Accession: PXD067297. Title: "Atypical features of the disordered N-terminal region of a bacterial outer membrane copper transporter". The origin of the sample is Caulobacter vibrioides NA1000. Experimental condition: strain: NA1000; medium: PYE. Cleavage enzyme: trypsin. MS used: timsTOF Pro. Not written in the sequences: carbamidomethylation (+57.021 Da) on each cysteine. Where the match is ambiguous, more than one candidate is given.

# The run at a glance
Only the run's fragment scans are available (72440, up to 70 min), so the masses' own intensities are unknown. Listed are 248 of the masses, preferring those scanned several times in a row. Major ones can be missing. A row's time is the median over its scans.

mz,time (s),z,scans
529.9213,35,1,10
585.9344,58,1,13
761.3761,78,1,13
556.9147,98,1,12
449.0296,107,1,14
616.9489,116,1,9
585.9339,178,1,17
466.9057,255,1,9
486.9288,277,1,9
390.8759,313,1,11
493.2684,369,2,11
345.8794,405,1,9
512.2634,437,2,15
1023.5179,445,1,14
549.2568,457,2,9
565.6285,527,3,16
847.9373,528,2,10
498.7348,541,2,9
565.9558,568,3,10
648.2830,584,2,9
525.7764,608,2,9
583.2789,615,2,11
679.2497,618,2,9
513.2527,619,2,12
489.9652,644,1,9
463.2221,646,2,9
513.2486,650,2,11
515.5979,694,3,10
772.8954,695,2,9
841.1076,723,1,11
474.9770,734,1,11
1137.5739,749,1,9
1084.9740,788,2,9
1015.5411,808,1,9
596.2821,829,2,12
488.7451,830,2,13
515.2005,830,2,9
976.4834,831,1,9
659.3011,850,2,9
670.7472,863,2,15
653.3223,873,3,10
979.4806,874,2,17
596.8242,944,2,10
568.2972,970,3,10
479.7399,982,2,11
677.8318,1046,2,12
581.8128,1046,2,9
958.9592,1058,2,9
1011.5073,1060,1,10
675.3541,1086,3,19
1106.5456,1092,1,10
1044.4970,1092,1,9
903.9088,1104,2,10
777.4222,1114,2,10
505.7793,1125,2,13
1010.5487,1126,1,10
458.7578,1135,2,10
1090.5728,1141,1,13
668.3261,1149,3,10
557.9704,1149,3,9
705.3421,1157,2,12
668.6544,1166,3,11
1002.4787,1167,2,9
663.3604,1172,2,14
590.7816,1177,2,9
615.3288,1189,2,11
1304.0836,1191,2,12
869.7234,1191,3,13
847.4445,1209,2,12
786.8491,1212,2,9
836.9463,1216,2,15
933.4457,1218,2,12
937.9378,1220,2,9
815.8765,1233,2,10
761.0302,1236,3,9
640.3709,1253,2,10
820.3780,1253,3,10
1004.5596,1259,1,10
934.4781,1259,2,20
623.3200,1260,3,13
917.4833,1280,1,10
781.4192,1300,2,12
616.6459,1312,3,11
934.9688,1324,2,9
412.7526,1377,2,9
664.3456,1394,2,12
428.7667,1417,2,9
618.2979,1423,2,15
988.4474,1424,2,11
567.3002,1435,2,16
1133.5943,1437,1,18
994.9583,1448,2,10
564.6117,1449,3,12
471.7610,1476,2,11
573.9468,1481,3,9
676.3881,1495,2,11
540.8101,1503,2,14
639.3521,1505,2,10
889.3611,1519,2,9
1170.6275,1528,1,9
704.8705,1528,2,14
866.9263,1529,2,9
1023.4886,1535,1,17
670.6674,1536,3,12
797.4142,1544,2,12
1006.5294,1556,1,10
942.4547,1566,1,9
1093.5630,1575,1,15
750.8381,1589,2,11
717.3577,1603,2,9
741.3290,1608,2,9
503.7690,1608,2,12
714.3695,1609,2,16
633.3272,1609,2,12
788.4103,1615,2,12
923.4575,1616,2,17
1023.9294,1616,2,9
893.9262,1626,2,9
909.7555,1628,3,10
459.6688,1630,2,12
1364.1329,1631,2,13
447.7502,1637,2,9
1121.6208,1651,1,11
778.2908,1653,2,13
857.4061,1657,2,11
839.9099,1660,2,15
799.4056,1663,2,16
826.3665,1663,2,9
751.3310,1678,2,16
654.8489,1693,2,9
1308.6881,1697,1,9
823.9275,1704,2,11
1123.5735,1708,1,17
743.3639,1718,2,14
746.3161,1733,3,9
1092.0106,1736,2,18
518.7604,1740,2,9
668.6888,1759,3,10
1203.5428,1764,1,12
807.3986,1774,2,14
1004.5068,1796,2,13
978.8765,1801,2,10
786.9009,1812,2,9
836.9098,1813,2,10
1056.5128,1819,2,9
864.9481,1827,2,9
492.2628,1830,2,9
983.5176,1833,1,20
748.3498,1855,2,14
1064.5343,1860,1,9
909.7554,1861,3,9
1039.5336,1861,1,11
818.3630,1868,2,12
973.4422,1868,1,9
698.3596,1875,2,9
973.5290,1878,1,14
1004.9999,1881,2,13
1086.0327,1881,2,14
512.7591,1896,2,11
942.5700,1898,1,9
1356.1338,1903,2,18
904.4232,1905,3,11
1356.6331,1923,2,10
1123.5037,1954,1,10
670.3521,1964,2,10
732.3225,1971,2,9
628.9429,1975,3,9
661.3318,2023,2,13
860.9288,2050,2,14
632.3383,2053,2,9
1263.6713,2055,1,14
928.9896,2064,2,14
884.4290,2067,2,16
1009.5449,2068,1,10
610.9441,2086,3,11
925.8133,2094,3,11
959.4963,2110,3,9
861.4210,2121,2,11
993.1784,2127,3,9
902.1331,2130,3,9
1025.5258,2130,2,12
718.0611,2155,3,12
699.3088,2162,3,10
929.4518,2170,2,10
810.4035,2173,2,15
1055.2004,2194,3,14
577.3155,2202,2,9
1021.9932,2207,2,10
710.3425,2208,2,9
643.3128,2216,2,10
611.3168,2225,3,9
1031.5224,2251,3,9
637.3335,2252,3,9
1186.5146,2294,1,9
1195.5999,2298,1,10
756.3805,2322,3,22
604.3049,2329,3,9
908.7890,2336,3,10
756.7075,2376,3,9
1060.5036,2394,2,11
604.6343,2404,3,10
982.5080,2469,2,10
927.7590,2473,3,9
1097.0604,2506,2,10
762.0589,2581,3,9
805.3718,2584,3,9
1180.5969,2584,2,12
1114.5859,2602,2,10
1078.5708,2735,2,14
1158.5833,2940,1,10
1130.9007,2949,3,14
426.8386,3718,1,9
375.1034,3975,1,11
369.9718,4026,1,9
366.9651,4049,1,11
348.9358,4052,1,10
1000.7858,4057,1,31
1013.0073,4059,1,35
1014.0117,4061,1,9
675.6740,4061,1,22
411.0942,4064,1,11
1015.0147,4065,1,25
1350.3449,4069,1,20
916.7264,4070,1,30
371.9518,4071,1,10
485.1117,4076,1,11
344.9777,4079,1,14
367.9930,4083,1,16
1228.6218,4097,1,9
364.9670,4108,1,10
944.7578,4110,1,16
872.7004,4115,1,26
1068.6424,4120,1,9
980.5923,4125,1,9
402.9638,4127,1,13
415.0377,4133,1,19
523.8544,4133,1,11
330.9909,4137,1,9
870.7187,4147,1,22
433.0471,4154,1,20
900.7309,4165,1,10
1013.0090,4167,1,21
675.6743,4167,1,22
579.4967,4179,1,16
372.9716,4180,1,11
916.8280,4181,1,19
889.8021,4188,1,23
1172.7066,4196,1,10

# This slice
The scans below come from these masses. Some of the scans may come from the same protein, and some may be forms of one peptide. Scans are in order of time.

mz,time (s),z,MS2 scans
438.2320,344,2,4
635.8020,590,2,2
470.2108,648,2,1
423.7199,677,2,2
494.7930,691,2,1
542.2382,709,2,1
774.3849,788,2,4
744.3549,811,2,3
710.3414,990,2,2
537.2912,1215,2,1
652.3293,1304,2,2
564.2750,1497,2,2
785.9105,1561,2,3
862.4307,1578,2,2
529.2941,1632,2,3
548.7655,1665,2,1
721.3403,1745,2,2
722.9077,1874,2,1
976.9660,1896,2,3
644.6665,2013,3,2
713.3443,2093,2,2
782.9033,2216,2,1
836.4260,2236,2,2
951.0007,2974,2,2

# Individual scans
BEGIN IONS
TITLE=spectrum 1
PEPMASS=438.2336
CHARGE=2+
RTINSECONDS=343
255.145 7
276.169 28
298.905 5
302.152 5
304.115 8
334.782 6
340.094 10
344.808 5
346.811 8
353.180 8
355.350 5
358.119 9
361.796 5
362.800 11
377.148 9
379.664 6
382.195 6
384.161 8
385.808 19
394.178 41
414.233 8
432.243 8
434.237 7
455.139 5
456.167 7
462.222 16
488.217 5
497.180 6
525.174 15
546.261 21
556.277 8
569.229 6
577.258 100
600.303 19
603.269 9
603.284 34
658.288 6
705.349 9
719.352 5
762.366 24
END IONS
Peak assignments:
ion	m/z
y(2)	276.169
y(4)	462.222
y(5)	577.258
y(6)	705.349
y(6)^2	353.180
y(7)	762.366
b(4)	414.233
b(6)	600.303
Likeliest peptide: LGKDADTR
Confidence: high
From: Flagellar hook-associated protein 1 (flaN, A0A0H3C503)

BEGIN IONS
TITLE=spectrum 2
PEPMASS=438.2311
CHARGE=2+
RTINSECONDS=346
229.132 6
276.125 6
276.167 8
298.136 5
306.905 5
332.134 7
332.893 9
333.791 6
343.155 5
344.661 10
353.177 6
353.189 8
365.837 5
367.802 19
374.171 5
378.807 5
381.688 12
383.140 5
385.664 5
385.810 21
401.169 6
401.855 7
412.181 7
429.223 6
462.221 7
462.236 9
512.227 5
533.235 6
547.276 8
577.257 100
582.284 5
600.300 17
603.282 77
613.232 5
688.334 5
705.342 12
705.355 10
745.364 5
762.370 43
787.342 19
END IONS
Same precursor as scan 1 and at about the same time. The peaks in common include that scan's b(6), y(2), y(5), y(6), y(6)^2 and y(7).
Peak assignments:
ion	m/z
y(2)	276.167
y(4)	462.236
y(5)	577.257
y(6)	705.355
y(6)^2	353.177
y(7)	762.370
y(7)^2	381.688
b(6)	600.300
y(3)-NH3	374.171
y(6)-NH3	688.334
y(6)-NH3^2	344.661
b(6)-H2O	582.284
precursor-H2O^2	429.223
Likeliest peptide: LGKDADTR
Confidence: high
From: Flagellar hook-associated protein 1 (flaN, A0A0H3C503)

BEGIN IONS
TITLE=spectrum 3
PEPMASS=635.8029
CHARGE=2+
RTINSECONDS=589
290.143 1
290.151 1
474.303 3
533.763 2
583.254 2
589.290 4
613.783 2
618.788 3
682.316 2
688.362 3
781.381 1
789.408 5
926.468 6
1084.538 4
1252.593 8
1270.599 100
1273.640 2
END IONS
Peak assignments:
ion	m/z
y(2)	290.143
y(5)	589.290
y(6)	688.362
y(7)	789.408
y(8)	926.468
y(10)	1084.538
b(7)	682.316
b(8)	781.381
y(10)-H2O^2	533.763
precursor	1270.599
Likeliest peptide: GEGTHTVVAEDR
Confidence: high
From: Uridylate kinase (pyrH, Q9A705)

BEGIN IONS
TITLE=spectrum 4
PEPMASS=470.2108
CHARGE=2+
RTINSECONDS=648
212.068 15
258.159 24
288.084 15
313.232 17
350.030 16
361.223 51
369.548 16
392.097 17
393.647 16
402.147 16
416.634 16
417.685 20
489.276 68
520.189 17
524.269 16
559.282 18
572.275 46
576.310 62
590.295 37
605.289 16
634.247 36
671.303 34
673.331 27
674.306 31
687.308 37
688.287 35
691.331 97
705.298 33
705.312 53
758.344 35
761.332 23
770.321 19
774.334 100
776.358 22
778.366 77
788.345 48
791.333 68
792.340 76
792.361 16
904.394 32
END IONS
Peak assignments: no ion series assigned
Likeliest peptide: unidentified

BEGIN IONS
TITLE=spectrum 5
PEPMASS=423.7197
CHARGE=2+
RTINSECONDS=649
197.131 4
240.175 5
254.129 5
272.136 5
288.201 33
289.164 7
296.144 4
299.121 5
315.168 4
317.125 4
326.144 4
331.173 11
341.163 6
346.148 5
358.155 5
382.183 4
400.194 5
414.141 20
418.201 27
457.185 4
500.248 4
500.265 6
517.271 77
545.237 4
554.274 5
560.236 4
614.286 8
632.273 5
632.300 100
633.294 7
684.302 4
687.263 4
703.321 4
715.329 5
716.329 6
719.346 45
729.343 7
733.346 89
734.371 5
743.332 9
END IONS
Peak assignments:
ion	m/z
y(3)	289.164
y(4)	418.201
y(5)	517.271
y(6)	632.300
y(7)	733.346
y(3)-NH3	272.136
y(4)-H2O	400.194
y(5)-NH3	500.248
y(6)-H2O	614.286
y(7)-H2O	715.329
y(7)-NH3	716.329
b(2)-H2O	197.131
Likeliest peptide: LTDVEGGR
Confidence: high
From: Flagellar hook-associated protein 1 (flaN, A0A0H3C503)

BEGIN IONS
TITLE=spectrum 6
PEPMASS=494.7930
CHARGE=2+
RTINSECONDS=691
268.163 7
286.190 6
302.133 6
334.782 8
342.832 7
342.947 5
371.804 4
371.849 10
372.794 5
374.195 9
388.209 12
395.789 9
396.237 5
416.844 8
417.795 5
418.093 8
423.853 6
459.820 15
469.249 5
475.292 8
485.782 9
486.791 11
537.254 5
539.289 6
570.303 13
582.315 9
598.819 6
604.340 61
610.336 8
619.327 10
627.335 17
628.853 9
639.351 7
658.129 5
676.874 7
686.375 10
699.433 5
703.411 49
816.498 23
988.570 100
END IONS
Peak assignments:
ion	m/z
y(4)	475.292
y(5)	604.340
y(6)	703.411
y(7)	816.498
b(7)	686.375
y(2)-NH3	286.190
b(3)-H2O	268.163
precursor-H2O^2	485.782
EAT internal	302.133
Likeliest peptide: ATLVEATKR
Confidence: medium
Also possible: ATIVEATKR, very low
Mass alone cannot separate the I and L versions.
From: Ribosomal RNA small subunit methyltransferase E (CCNA_03528, A0A0H3CF65)

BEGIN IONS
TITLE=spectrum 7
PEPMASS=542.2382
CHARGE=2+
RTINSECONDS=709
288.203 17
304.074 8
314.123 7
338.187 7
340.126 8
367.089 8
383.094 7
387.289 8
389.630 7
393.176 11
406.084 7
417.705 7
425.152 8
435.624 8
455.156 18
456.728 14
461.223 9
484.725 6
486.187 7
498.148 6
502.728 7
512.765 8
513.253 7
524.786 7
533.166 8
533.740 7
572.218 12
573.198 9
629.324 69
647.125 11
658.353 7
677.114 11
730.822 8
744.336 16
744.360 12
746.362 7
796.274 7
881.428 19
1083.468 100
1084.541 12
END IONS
Peak assignments:
ion	m/z
y(2)	288.203
y(5)	629.324
y(6)	744.360
y(8)^2	484.725
b(3)	340.126
b(4)	455.156
b(7)	796.274
b(7)-H2O^2	389.630
precursor	1083.468
Likeliest peptide: DSHDPEDLR
Confidence: high
From: tRNA N6-adenosine threonylcarbamoyltransferase (tsaD, Q9ABZ9)

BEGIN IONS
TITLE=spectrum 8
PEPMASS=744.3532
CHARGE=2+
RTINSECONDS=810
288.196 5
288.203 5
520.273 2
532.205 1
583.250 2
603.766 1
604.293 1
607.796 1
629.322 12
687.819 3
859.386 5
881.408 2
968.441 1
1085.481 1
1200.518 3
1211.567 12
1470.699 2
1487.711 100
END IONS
Against scan 7, the neutral mass is about 404.23 Da heavier. The peaks in common include scan 7's y(2) and y(5). Moved by the same mass: that scan's b(4) to 859.386 (b(7) here), b(7) to 1200.518 (b(10) here).
Peak assignments:
ion	m/z
y(2)	288.203
y(5)	629.322
y(7)	881.408
y(8)	968.441
y(10)	1211.567
y(11)^2	687.819
b(4)	520.273
b(7)	859.386
b(9)	1085.481
b(10)	1200.518
precursor	1487.711
Likeliest peptide: LYKDSHDPEDLR
Confidence: fairly high
From: tRNA N6-adenosine threonylcarbamoyltransferase (tsaD, Q9ABZ9)

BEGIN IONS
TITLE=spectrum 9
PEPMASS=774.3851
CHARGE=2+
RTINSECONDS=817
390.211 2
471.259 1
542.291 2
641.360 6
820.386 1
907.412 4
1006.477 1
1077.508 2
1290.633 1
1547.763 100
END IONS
Peak assignments:
ion	m/z
y(3)	390.211
y(7)	820.386
y(8)	907.412
y(9)	1006.477
y(10)	1077.508
y(13)	1290.633
b(5)	471.259
b(6)	542.291
b(7)	641.360
precursor	1547.763
Likeliest peptide: KEAAAAVSSEVDSQR
Confidence: fairly high
From: Flagellar hook-associated protein 1 (flaN, A0A0H3C503)

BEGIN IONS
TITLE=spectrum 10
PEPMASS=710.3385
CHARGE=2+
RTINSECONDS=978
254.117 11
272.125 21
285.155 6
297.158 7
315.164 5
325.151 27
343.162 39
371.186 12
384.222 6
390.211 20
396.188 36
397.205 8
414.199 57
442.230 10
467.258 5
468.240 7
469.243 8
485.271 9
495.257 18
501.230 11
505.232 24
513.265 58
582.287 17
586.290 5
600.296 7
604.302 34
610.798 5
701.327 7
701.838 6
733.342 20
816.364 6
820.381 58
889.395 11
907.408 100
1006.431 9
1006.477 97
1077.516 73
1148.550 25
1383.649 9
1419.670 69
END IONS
Compared with scan 9, the neutral mass is about 128.09 Da lighter. Recurring here: that scan's y(3), y(7), y(8), y(9) and y(10). Moved by the same mass: scan 9's b(5) to 343.162 (b(4) here), b(6) to 414.199 (b(5) here), b(7) to 513.265 (b(6) here).
Peak assignments:
ion	m/z
y(3)	390.211
y(4)	505.232
y(5)	604.302
y(6)	733.342
y(7)	820.381
y(8)	907.408
y(9)	1006.477
y(10)	1077.516
y(11)	1148.550
b(3)	272.125
b(4)	343.162
b(5)	414.199
b(6)	513.265
b(7)	600.296
b(9)	816.364
y(5)-H2O	586.290
y(8)-H2O	889.395
b(3)-H2O	254.117
b(4)-H2O	325.151
b(5)-H2O	396.188
b(6)-H2O	495.257
b(7)-H2O	582.287
a(4)	315.164
a(6)	485.271
precursor-H2O^2	701.327
precursor-NH3^2	701.838
precursor	1419.670
AAAA internal	285.155
Likeliest peptide: EAAAAVSSEVDSQR
Confidence: high
From: Flagellar hook-associated protein 1 (flaN, A0A0H3C503)

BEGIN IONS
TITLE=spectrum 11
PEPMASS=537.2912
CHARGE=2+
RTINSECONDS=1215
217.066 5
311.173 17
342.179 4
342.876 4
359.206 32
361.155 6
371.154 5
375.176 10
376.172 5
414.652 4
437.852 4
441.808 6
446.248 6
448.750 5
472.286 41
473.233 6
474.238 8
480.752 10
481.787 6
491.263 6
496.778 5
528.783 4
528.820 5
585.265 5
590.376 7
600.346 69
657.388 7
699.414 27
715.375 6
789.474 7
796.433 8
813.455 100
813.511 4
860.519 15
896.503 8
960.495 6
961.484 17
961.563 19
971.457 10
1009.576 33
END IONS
Peak assignments:
ion	m/z
y(3)	359.206
y(4)	472.286
y(5)	600.346
y(6)	699.414
y(7)	813.455
y(8)	960.495
y(8)^2	480.752
b(3)	375.176
b(4)	474.238
b(6)	715.375
y(3)-NH3	342.179
y(7)-NH3	796.433
y(8)-CH4SO^2	448.750
b(3)-CH4SO	311.173
b(5)-NH3	585.265
precursor-NH3^2	528.783
M[Oxidation]NV internal	361.155
Likeliest peptide: LM[Oxidation]NVQISPR
Confidence: high
From: Flagellar hook-associated protein 1 (flaN, A0A0H3C503)

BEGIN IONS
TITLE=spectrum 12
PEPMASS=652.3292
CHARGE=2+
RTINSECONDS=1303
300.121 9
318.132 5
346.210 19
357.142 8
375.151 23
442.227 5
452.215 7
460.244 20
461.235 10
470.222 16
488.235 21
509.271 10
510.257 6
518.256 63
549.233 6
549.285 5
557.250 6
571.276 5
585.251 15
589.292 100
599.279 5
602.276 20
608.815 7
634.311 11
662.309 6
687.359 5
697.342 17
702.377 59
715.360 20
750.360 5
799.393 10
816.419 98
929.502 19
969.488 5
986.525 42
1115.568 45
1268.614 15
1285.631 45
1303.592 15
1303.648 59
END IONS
Peak assignments:
ion	m/z
y(4)	346.210
y(5)	461.235
y(6)	518.256
y(7)	589.292
y(8)	702.377
y(9)	816.419
y(10)	929.502
y(11)	986.525
y(12)	1115.568
y(13)^2	608.815
b(3)	318.132
b(4)	375.151
b(5)	488.235
b(6)	602.276
b(7)	715.360
y(7)-H2O	571.276
y(9)-NH3	799.393
y(11)-NH3	969.488
y(12)-H2O^2	549.285
b(3)-H2O	300.121
b(4)-H2O	357.142
b(5)-H2O	470.222
b(6)-NH3	585.251
b(7)-H2O	697.342
precursor	1303.648
Likeliest peptide: STEGLNLAGDGAAK
Confidence: high
From: Flagellar hook-associated protein 1 (flaN, A0A0H3C503)

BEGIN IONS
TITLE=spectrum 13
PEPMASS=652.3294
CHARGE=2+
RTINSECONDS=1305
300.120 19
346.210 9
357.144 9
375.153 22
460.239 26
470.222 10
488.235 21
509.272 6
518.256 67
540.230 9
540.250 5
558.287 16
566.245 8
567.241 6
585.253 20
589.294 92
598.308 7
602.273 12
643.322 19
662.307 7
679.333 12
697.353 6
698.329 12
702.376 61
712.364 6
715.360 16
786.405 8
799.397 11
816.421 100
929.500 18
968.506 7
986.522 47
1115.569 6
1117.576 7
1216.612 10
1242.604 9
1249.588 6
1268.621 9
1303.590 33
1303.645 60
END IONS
The same precursor as scan 12 and at about the same time. Shared peaks include that scan's y(4), y(6), y(7), y(8), y(9), y(10), y(11) and y(12).
Peak assignments:
ion	m/z
y(4)	346.210
y(6)	518.256
y(7)	589.294
y(8)	702.376
y(9)	816.421
y(10)	929.500
y(11)	986.522
y(12)	1115.569
y(12)^2	558.287
y(13)	1216.612
b(4)	375.153
b(5)	488.235
b(6)	602.273
b(7)	715.360
b(8)	786.405
y(9)-NH3	799.397
y(11)-H2O	968.506
b(3)-H2O	300.120
b(4)-H2O	357.144
b(5)-H2O	470.222
b(6)-NH3	585.253
b(7)-H2O	697.353
b(7)-NH3	698.329
a(5)	460.239
precursor-H2O^2	643.322
precursor	1303.645
Likeliest peptide: STEGLNLAGDGAAK
Confidence: high
From: Flagellar hook-associated protein 1 (flaN, A0A0H3C503)

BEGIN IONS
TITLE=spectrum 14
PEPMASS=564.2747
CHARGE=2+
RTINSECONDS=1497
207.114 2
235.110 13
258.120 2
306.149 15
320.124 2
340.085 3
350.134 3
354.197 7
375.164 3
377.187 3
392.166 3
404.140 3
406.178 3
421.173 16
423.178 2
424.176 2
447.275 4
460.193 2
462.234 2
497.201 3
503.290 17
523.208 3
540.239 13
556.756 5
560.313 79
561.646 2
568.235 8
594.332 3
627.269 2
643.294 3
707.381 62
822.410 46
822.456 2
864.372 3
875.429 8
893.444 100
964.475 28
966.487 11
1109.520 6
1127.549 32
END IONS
Peak assignments:
ion	m/z
y(5)	503.290
y(6)	560.313
y(7)	707.381
y(7)^2	354.197
y(8)	822.410
y(9)	893.444
y(10)	964.475
b(2)	235.110
b(3)	306.149
b(4)	421.173
b(5)	568.235
y(9)-H2O	875.429
b(9)-H2O	864.372
a(2)	207.114
a(5)	540.239
precursor	1127.549
DFG internal	320.124
Likeliest peptide: YAADFGGSIAR
Confidence: high
From: Flagellar hook-associated protein 1 (flaN, A0A0H3C503)

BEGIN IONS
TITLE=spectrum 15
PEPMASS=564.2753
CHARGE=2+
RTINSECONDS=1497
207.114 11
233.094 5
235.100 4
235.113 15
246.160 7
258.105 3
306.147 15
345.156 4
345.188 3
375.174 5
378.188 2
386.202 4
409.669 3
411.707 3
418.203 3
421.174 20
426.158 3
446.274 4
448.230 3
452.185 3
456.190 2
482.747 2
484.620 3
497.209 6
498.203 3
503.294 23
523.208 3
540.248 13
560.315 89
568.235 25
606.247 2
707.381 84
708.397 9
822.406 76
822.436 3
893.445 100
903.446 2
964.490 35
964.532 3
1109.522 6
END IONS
Same precursor as scan 14 and at about the same time. The peaks in common include that scan's b(4), b(5), y(5), y(6), y(7), y(8), y(9) and y(10).
Peak assignments:
ion	m/z
y(2)	246.160
y(4)	446.274
y(5)	503.294
y(6)	560.315
y(7)	707.381
y(8)	822.406
y(8)^2	411.707
y(9)	893.445
y(10)	964.490
y(10)^2	482.747
b(3)	306.147
b(4)	421.174
b(5)	568.235
y(7)-H2O^2	345.188
a(2)	207.114
a(5)	540.248
Likeliest peptide: YAADFGGSIAR
Confidence: high
From: Flagellar hook-associated protein 1 (flaN, A0A0H3C503)

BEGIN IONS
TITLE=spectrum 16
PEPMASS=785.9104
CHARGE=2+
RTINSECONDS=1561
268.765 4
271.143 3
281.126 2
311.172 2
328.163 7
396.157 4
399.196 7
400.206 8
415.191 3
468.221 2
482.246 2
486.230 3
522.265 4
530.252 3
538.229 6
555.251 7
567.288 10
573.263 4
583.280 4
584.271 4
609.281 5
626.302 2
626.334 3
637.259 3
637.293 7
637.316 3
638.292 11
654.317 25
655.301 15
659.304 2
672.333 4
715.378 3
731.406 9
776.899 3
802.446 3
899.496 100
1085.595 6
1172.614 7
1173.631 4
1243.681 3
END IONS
Peak assignments:
ion	m/z
y(7)	731.406
y(8)	802.446
y(9)	899.496
y(11)	1085.595
b(4)	328.163
b(5)	399.196
b(6)	486.230
b(7)	573.263
b(8)	672.333
b(6)-H2O	468.221
b(7)-H2O	555.251
b(8)-H2O	654.317
b(8)-NH3	655.301
Likeliest peptide: AANAASSVPAPTSLTGR
Confidence: fairly high
From: Flagellar hook-associated protein 1 (flaN, A0A0H3C503)

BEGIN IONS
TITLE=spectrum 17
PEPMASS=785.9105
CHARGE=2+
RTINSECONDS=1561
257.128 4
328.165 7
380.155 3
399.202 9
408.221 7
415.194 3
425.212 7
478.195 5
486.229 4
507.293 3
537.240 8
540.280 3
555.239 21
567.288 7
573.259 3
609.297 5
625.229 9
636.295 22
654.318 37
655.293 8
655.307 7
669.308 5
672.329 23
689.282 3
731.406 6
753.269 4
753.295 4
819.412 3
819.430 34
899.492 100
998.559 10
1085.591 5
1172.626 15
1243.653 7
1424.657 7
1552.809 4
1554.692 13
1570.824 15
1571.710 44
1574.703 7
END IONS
The same precursor as scan 16 and at about the same time. The peaks in common include that scan's b(4), b(5), b(6), b(7), b(8), y(7), y(9) and y(11).
Peak assignments:
ion	m/z
y(7)	731.406
y(9)	899.492
y(10)	998.559
y(11)	1085.591
y(12)	1172.626
y(13)	1243.653
b(3)	257.128
b(4)	328.165
b(5)	399.202
b(6)	486.229
b(7)	573.259
b(8)	672.329
b(8)-H2O	654.318
b(8)-NH3	655.307
precursor	1570.824
Likeliest peptide: AANAASSVPAPTSLTGR
Confidence: fairly high
From: Flagellar hook-associated protein 1 (flaN, A0A0H3C503)
Further peaks fit a co-eluting peptide: FSQDM[Oxidation]QPTNVFGGK, charge 2, m/z 786.36; its peaks: y(4) 408.221, b(4) 478.195, y(5) 507.293, b(5) 625.229, y(8) 819.430

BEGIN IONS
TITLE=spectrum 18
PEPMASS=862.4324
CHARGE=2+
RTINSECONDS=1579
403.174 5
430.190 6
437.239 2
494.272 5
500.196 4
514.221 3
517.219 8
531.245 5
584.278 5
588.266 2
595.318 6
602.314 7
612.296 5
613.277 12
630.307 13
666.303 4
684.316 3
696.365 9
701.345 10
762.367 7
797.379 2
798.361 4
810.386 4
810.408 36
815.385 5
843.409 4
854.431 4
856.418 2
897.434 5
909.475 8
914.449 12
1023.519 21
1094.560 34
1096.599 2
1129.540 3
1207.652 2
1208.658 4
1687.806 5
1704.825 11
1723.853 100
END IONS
Peak assignments:
ion	m/z
y(4)	494.272
y(5)	595.318
y(6)	696.365
y(7)	810.408
y(8)	909.475
y(9)	1023.519
y(10)	1094.560
y(11)	1207.652
y(14)^2	762.367
b(4)	403.174
b(5)	517.219
b(6)	630.307
b(7)	701.345
b(8)	815.385
b(9)	914.449
b(11)	1129.540
b(5)-NH3	500.196
b(6)-H2O	612.296
b(6)-NH3	613.277
b(7)-NH3	684.316
b(8)-H2O	797.379
b(8)-NH3	798.361
b(9)-NH3	897.434
a(6)	602.314
precursor	1723.853
SDNI internal	430.190
Likeliest peptide: VTSDNIANVNTTGYVR
Confidence: high
From: Flagellar hook-associated protein 1 (flaN, A0A0H3C503)

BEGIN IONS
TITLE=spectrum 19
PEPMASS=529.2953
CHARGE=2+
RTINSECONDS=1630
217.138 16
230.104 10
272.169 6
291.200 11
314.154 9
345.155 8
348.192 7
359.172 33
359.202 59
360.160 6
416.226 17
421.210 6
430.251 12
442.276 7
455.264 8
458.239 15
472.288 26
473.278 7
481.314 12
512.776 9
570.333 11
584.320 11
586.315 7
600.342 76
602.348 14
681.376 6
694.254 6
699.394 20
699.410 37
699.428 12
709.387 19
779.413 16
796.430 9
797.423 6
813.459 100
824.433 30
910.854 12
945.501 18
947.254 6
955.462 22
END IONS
Against scan 11, this peptide measures about 15.99 Da lighter. The peaks in common include that scan's y(3), y(4), y(5), y(6) and y(7). Moved by the same mass: scan 11's b(4) to 458.239, b(6) to 699.394.
Peak assignments:
ion	m/z
y(2)	272.169
y(3)	359.202
y(4)	472.288
y(5)	600.342
y(6)	699.410
y(7)	813.459
b(3)	359.172
b(4)	458.239
b(6)	699.394
y(4)-NH3	455.264
y(7)-NH3	796.430
b(6)-H2O	681.376
a(2)	217.138
MNV internal	345.155
Likeliest peptide: LMNVQISPR
Confidence: high
From: Flagellar hook-associated protein 1 (flaN, A0A0H3C503)

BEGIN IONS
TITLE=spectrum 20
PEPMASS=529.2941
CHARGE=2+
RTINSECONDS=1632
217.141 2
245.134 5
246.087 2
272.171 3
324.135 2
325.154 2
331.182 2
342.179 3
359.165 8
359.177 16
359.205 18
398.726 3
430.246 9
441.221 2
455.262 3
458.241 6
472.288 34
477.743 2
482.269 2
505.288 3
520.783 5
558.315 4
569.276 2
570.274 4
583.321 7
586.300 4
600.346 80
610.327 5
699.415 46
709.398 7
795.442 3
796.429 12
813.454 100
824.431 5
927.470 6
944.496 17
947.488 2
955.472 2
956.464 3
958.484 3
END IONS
Same precursor as scan 19 and at about the same time. The peaks in common include scan 19's b(3), b(4), y(2), y(3), y(4), y(5), y(6) and y(7).
Peak assignments:
ion	m/z
y(2)	272.171
y(3)	359.205
y(4)	472.288
y(5)	600.346
y(6)	699.415
y(7)	813.454
y(8)	944.496
b(2)	245.134
b(3)	359.177
b(4)	458.241
b(5)	586.300
y(3)-NH3	342.179
y(4)-NH3	455.262
y(5)-NH3	583.321
y(7)-H2O	795.442
y(7)-NH3	796.429
y(7)-NH3^2	398.726
y(8)-NH3	927.470
b(4)-NH3	441.221
b(5)-NH3	569.276
a(2)	217.141
a(3)	331.182
a(4)	430.246
precursor-NH3^2	520.783
Likeliest peptide: LMNVQISPR
Confidence: high
From: Flagellar hook-associated protein 1 (flaN, A0A0H3C503)

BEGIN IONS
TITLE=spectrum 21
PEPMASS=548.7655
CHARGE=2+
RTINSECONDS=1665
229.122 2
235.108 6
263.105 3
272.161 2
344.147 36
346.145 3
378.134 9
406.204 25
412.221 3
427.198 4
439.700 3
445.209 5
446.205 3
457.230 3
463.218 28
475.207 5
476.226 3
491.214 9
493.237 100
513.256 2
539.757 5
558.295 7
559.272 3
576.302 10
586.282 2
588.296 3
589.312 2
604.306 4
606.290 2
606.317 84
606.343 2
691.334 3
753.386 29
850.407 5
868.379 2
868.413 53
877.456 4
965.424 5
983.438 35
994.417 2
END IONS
Peak assignments:
ion	m/z
y(4)	406.204
y(5)	493.237
y(6)	606.317
y(7)	753.386
y(8)	868.413
y(9)	983.438
b(2)	229.122
b(3)	344.147
b(4)	491.214
b(5)	604.306
b(6)	691.334
y(8)-H2O	850.407
y(9)-H2O	965.424
b(5)-H2O	586.282
a(4)	463.218
a(5)	576.302
precursor-H2O^2	539.757
DF-CO internal	235.108
DF internal	263.105
Likeliest peptide: LDDFLSGSSR
Confidence: high
From: Flagellar hook-associated protein 1 (flaN, A0A0H3C503)

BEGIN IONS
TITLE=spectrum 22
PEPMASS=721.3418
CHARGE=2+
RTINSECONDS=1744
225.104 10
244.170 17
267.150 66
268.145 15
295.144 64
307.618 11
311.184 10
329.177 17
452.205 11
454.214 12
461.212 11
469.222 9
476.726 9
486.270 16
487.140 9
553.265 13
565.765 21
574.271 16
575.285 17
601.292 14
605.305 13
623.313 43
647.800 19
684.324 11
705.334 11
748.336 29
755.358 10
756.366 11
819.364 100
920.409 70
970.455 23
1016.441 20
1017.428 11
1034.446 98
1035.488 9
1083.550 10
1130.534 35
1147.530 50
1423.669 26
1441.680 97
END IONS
Peak assignments:
ion	m/z
y(2)	244.170
y(4)	486.270
y(5)	601.292
y(6)	748.336
y(7)	819.364
y(8)	920.409
y(9)	1034.446
y(10)	1147.530
y(10)^2	574.271
y(11)^2	647.800
b(2)	295.144
b(5)	623.313
y(6)-CH4SO	684.324
y(8)-NH3^2	452.205
y(9)-CH4SO	970.455
y(9)-H2O	1016.441
y(9)-NH3	1017.428
y(10)-NH3	1130.534
y(10)-NH3^2	565.765
b(5)-H2O	605.305
a(2)	267.150
precursor	1441.680
Likeliest peptide: FFLNTAM[Oxidation]DQNPK
Confidence: high
From: Flagellar hook-associated protein 1 (flaN, A0A0H3C503)

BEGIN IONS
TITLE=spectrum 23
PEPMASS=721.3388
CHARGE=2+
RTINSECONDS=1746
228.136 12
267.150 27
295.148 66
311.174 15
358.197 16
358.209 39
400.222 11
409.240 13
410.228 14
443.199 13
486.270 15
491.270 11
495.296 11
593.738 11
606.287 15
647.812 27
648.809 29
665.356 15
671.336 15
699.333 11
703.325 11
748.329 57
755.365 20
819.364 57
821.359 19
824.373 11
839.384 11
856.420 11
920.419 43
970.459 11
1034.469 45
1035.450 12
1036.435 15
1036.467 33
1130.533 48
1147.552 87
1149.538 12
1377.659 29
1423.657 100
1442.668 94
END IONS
The same precursor as scan 22 and at about the same time. Recurring here: scan 22's b(2), y(4), y(6), y(7), y(8), y(9), y(10) and y(11)^2.
Peak assignments:
ion	m/z
y(3)	358.209
y(4)	486.270
y(6)	748.329
y(7)	819.364
y(8)	920.419
y(9)	1034.469
y(10)	1147.552
y(11)^2	647.812
b(2)	295.148
y(8)-CH4SO	856.420
y(9)-CH4SO	970.459
y(10)-NH3	1130.533
b(5)-NH3	606.287
b(7)-NH3	824.373
a(2)	267.150
LN internal	228.136
LNTA internal	400.222
Likeliest peptide: FFLNTAM[Oxidation]DQNPK
Confidence: high
From: Flagellar hook-associated protein 1 (flaN, A0A0H3C503)

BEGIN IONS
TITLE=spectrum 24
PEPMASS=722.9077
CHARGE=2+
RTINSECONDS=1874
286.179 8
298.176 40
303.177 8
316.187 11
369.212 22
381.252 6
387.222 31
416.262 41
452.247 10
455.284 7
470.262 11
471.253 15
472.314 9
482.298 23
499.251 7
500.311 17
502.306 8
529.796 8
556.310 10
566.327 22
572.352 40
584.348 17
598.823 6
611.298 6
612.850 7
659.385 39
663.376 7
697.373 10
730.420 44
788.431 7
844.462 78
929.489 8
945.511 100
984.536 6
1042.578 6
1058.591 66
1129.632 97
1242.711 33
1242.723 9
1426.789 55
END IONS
Peak assignments:
ion	m/z
y(2)	303.177
y(3)	416.262
y(5)	572.352
y(6)	659.385
y(7)	730.420
y(8)	844.462
y(9)	945.511
y(10)	1058.591
y(10)^2	529.796
y(11)	1129.632
y(12)	1242.711
b(3)	316.187
b(4)	387.222
b(5)	500.311
y(11)-H2O^2	556.310
y(12)-H2O^2	612.850
y(13)-H2O^2	663.376
b(3)-H2O	298.176
b(4)-H2O	369.212
b(5)-H2O	482.298
a(5)	472.314
Likeliest peptide: TTIALTNASGVIQR
Confidence: high
From: Flagellar hook-associated protein 1 (flaN, A0A0H3C503)

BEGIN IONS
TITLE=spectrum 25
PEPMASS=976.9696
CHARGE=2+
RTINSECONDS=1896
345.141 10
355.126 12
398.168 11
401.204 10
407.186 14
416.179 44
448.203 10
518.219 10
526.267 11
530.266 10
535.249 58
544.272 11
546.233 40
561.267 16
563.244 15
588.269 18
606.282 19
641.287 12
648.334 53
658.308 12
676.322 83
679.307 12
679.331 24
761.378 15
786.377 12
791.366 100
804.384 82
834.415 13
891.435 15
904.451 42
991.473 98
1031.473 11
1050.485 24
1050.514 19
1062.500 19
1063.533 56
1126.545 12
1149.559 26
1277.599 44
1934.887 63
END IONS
Peak assignments:
ion	m/z
y(5)	535.249
y(6)	606.282
y(8)	791.366
y(9)	904.451
y(10)	991.473
y(11)	1062.500
y(12)	1149.559
y(13)	1277.599
b(4)	416.179
b(5)	563.244
b(6)	676.322
b(7)	804.384
b(8)	891.435
y(5)-NH3	518.219
y(6)-H2O	588.269
b(4)-H2O	398.168
b(6)-H2O	658.308
b(7)-H2O	786.377
b(10)-H2O	1031.473
a(6)	648.334
TDQ internal	345.141
Likeliest peptide: ATDQFLQSASLNAASESGR
Confidence: high
From: Flagellar hook-associated protein 1 (flaN, A0A0H3C503)

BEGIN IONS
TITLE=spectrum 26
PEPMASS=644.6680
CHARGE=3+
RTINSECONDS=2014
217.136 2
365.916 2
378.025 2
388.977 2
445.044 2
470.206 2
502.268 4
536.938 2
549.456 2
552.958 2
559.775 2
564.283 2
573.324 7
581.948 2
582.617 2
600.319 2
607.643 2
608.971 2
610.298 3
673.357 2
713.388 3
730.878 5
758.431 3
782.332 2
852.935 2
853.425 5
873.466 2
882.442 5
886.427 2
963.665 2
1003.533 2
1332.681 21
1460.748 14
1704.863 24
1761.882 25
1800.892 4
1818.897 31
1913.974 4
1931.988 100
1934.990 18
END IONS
Peak assignments:
ion	m/z
y(5)	573.324
y(7)	758.431
y(9)	1003.533
y(9)^2	502.268
y(10)^2	559.775
y(11)^2	610.298
y(12)	1332.681
y(13)	1460.748
y(13)^2	730.878
y(15)	1704.863
y(15)^2	852.935
y(16)	1761.882
y(17)	1818.897
b(6)	600.319
b(7)	713.388
y(17)-H2O	1800.892
precursor	1931.988
Likeliest peptide: IGGPFQLTDMNGKPVTEK
Confidence: high
From: SCO1/SenC family protein (CCNA_03618, A0A0H3CC20)

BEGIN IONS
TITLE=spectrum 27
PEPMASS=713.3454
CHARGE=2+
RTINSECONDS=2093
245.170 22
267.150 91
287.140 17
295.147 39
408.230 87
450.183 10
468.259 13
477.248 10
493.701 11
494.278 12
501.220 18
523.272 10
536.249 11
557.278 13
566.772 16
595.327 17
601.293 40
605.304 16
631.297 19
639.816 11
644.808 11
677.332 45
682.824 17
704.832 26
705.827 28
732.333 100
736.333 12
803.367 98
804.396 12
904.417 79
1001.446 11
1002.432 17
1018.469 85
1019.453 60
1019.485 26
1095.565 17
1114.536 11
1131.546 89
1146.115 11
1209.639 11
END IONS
Compared with scan 23, this peptide measures about 15.99 Da lighter. Shared peaks include scan 23's b(2). Moved by the same mass: scan 23's y(6) to 732.333, y(7) to 803.367, y(8) to 904.417, y(9) to 1018.469, y(10) to 1131.546.
Peak assignments:
ion	m/z
y(5)	601.293
y(6)	732.333
y(7)	803.367
y(8)	904.417
y(9)	1018.469
y(10)	1131.546
y(11)^2	639.816
b(2)	295.147
b(3)	408.230
y(4)-H2O	468.259
y(9)-NH3	1001.446
y(9)-NH3^2	501.220
y(10)-NH3	1114.536
y(10)-H2O^2	557.278
y(11)-NH3^2	631.297
b(5)-H2O	605.304
b(6)-NH3	677.332
a(2)	267.150
precursor-NH3^2	704.832
Likeliest peptide: FFLNTAMDQNPK
Confidence: high
From: Flagellar hook-associated protein 1 (flaN, A0A0H3C503)

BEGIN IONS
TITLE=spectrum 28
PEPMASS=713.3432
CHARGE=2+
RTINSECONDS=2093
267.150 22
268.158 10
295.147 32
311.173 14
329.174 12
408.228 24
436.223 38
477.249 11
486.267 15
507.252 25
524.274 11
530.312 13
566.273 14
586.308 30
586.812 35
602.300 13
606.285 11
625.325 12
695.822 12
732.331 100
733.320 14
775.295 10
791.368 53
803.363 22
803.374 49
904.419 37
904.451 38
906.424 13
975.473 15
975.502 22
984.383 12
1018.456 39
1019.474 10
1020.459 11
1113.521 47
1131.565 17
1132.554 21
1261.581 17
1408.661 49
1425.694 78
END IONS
The same precursor as scan 27 and at about the same time. The peaks in common include that scan's b(2), b(3), y(6), y(7), y(8), y(9) and y(10).
Peak assignments:
ion	m/z
y(4)	486.267
y(6)	732.331
y(7)	803.374
y(8)	904.419
y(9)	1018.456
y(10)	1131.565
y(10)^2	566.273
b(2)	295.147
b(3)	408.228
y(10)-H2O	1113.521
b(5)-NH3	606.285
b(11)-H2O	1261.581
a(2)	267.150
Likeliest peptide: FFLNTAMDQNPK
Confidence: high
From: Flagellar hook-associated protein 1 (flaN, A0A0H3C503)

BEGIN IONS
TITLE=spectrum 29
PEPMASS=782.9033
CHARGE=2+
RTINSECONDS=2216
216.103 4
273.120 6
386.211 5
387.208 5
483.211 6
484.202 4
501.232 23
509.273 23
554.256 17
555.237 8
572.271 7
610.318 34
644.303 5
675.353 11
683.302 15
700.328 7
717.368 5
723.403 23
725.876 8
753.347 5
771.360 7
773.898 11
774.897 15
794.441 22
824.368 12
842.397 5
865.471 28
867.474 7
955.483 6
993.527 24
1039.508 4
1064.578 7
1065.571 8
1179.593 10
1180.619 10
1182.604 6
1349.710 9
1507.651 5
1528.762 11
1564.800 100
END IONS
Peak assignments:
ion	m/z
y(5)	509.273
y(6)	610.318
y(7)	723.403
y(8)	794.441
y(9)	865.471
y(10)	993.527
y(11)	1064.578
y(12)	1179.593
y(14)	1349.710
y(14)^2	675.353
y(15)^2	725.876
b(3)	273.120
b(4)	386.211
b(5)	501.232
b(6)	572.271
b(7)	700.328
b(8)	771.360
b(9)	842.397
b(10)	955.483
y(15)-NH3^2	717.368
b(5)-H2O	483.211
b(5)-NH3	484.202
b(6)-H2O	554.256
b(6)-NH3	555.237
b(7)-NH3	683.302
b(8)-H2O	753.347
b(11)-NH3	1039.508
precursor-H2O^2	773.898
precursor	1564.800
Likeliest peptide: NTGLDAQAALTGFTGK
Confidence: high
From: Flagellar hook-associated protein 1 (flaN, A0A0H3C503)

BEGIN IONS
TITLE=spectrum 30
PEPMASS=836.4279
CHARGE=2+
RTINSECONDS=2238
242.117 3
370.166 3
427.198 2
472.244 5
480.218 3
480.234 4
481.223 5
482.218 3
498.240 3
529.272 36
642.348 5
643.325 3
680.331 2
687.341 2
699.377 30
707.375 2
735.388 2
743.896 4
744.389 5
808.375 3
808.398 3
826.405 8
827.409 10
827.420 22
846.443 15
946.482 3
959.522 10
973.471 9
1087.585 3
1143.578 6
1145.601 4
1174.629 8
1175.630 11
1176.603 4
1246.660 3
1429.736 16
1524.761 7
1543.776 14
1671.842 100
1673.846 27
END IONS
Peak assignments:
ion	m/z
y(4)	472.244
y(5)	529.272
y(6)	642.348
y(7)	699.377
y(8)	846.443
y(9)	959.522
y(10)	1087.585
y(11)	1174.629
y(14)	1429.736
y(15)^2	743.896
y(16)	1543.776
b(6)	427.198
b(7)	498.240
b(10)	826.405
b(11)	973.471
b(13)	1143.578
b(7)-H2O	480.218
b(10)-H2O	808.398
precursor-H2O^2	827.420
precursor	1671.842
y(11) iso1	1175.630
Likeliest peptide: GAGGPSASQLFGIGPAER
Confidence: high
From: Flagellar hook-associated protein 1 (flaN, A0A0H3C503)

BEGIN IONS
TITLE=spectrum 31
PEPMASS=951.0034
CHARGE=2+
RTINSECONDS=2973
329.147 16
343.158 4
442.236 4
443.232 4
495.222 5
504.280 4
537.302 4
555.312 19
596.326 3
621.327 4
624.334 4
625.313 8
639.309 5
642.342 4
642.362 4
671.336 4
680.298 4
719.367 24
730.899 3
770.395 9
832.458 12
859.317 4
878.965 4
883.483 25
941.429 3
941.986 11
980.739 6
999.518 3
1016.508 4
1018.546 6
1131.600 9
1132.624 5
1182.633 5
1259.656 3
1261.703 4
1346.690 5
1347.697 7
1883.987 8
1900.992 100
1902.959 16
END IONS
Peak assignments:
ion	m/z
y(4)	504.280
y(6)	719.367
y(7)	832.458
y(10)	1131.600
y(11)	1259.656
y(12)	1346.690
b(3)	329.147
b(4)	442.236
b(5)	555.312
b(6)	642.342
b(7)	770.395
b(8)	883.483
b(11)	1182.633
y(11)-H2O^2	621.327
b(5)-H2O	537.302
b(6)-H2O	624.334
b(6)-NH3	625.313
precursor-H2O^2	941.986
precursor	1900.992
NDL internal	343.158
y(12) iso1	1347.697
Likeliest peptide: VNDLLSQIDALNTDITR
Confidence: high
From: Flagellar hook-associated protein 1 (flaN, A0A0H3C503)

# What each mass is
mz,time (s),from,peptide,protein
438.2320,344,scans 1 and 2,LGKDADTR,flaN
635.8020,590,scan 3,GEGTHTVVAEDR,pyrH
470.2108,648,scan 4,no label,-
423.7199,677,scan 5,LTDVEGGR,flaN
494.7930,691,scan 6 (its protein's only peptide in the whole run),ATLVEATKR (I or L uncertain),Ribosomal RNA small subunit methyltransferase E (A0A0H3CF65) (rests on one peptide)
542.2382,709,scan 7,DSHDPEDLR,tsaD
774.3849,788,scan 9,KEAAAAVSSEVDSQR,flaN
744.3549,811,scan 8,LYKDSHDPEDLR,tsaD
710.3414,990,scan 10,EAAAAVSSEVDSQR,flaN
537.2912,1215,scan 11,LM[Oxidation]NVQISPR,flaN
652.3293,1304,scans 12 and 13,STEGLNLAGDGAAK,flaN
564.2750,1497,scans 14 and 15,YAADFGGSIAR,flaN
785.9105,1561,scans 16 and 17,AANAASSVPAPTSLTGR,flaN
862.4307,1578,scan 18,VTSDNIANVNTTGYVR,flaN
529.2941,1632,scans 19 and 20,LMNVQISPR,flaN
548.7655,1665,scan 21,LDDFLSGSSR,flaN
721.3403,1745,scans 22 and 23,FFLNTAM[Oxidation]DQNPK,flaN
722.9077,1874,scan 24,TTIALTNASGVIQR,flaN
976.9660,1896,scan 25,ATDQFLQSASLNAASESGR,flaN
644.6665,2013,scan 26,IGGPFQLTDMNGKPVTEK,SCO1/SenC family protein (A0A0H3CC20)
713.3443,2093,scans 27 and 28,FFLNTAMDQNPK,flaN
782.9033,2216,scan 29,NTGLDAQAALTGFTGK,flaN
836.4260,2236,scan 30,GAGGPSASQLFGIGPAER,flaN
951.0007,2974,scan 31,VNDLLSQIDALNTDITR,flaN

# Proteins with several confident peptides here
- Scans 1, 2, 5, 9, 10, 11, 12, 13, 14, 15, 16, 17, 18, 19, 20, 21, 22, 23, 24, 25, 27, 28, 29, 30 and 31: 16 peptides of Flagellar hook-associated protein 1 (flaN, A0A0H3C503). These scans cover residues 23-38, 63-81, 136-145, 153-160, 168-184, 209-217, 226-239, 305-351, 464-471, 535-552, 559-570, 626-636 and 645-659 of its 703 residues.
- Scans 7 and 8: 2 peptides of tRNA N6-adenosine threonylcarbamoyltransferase (tsaD, Q9ABZ9). These scans cover residues 267-278 of its 367 residues.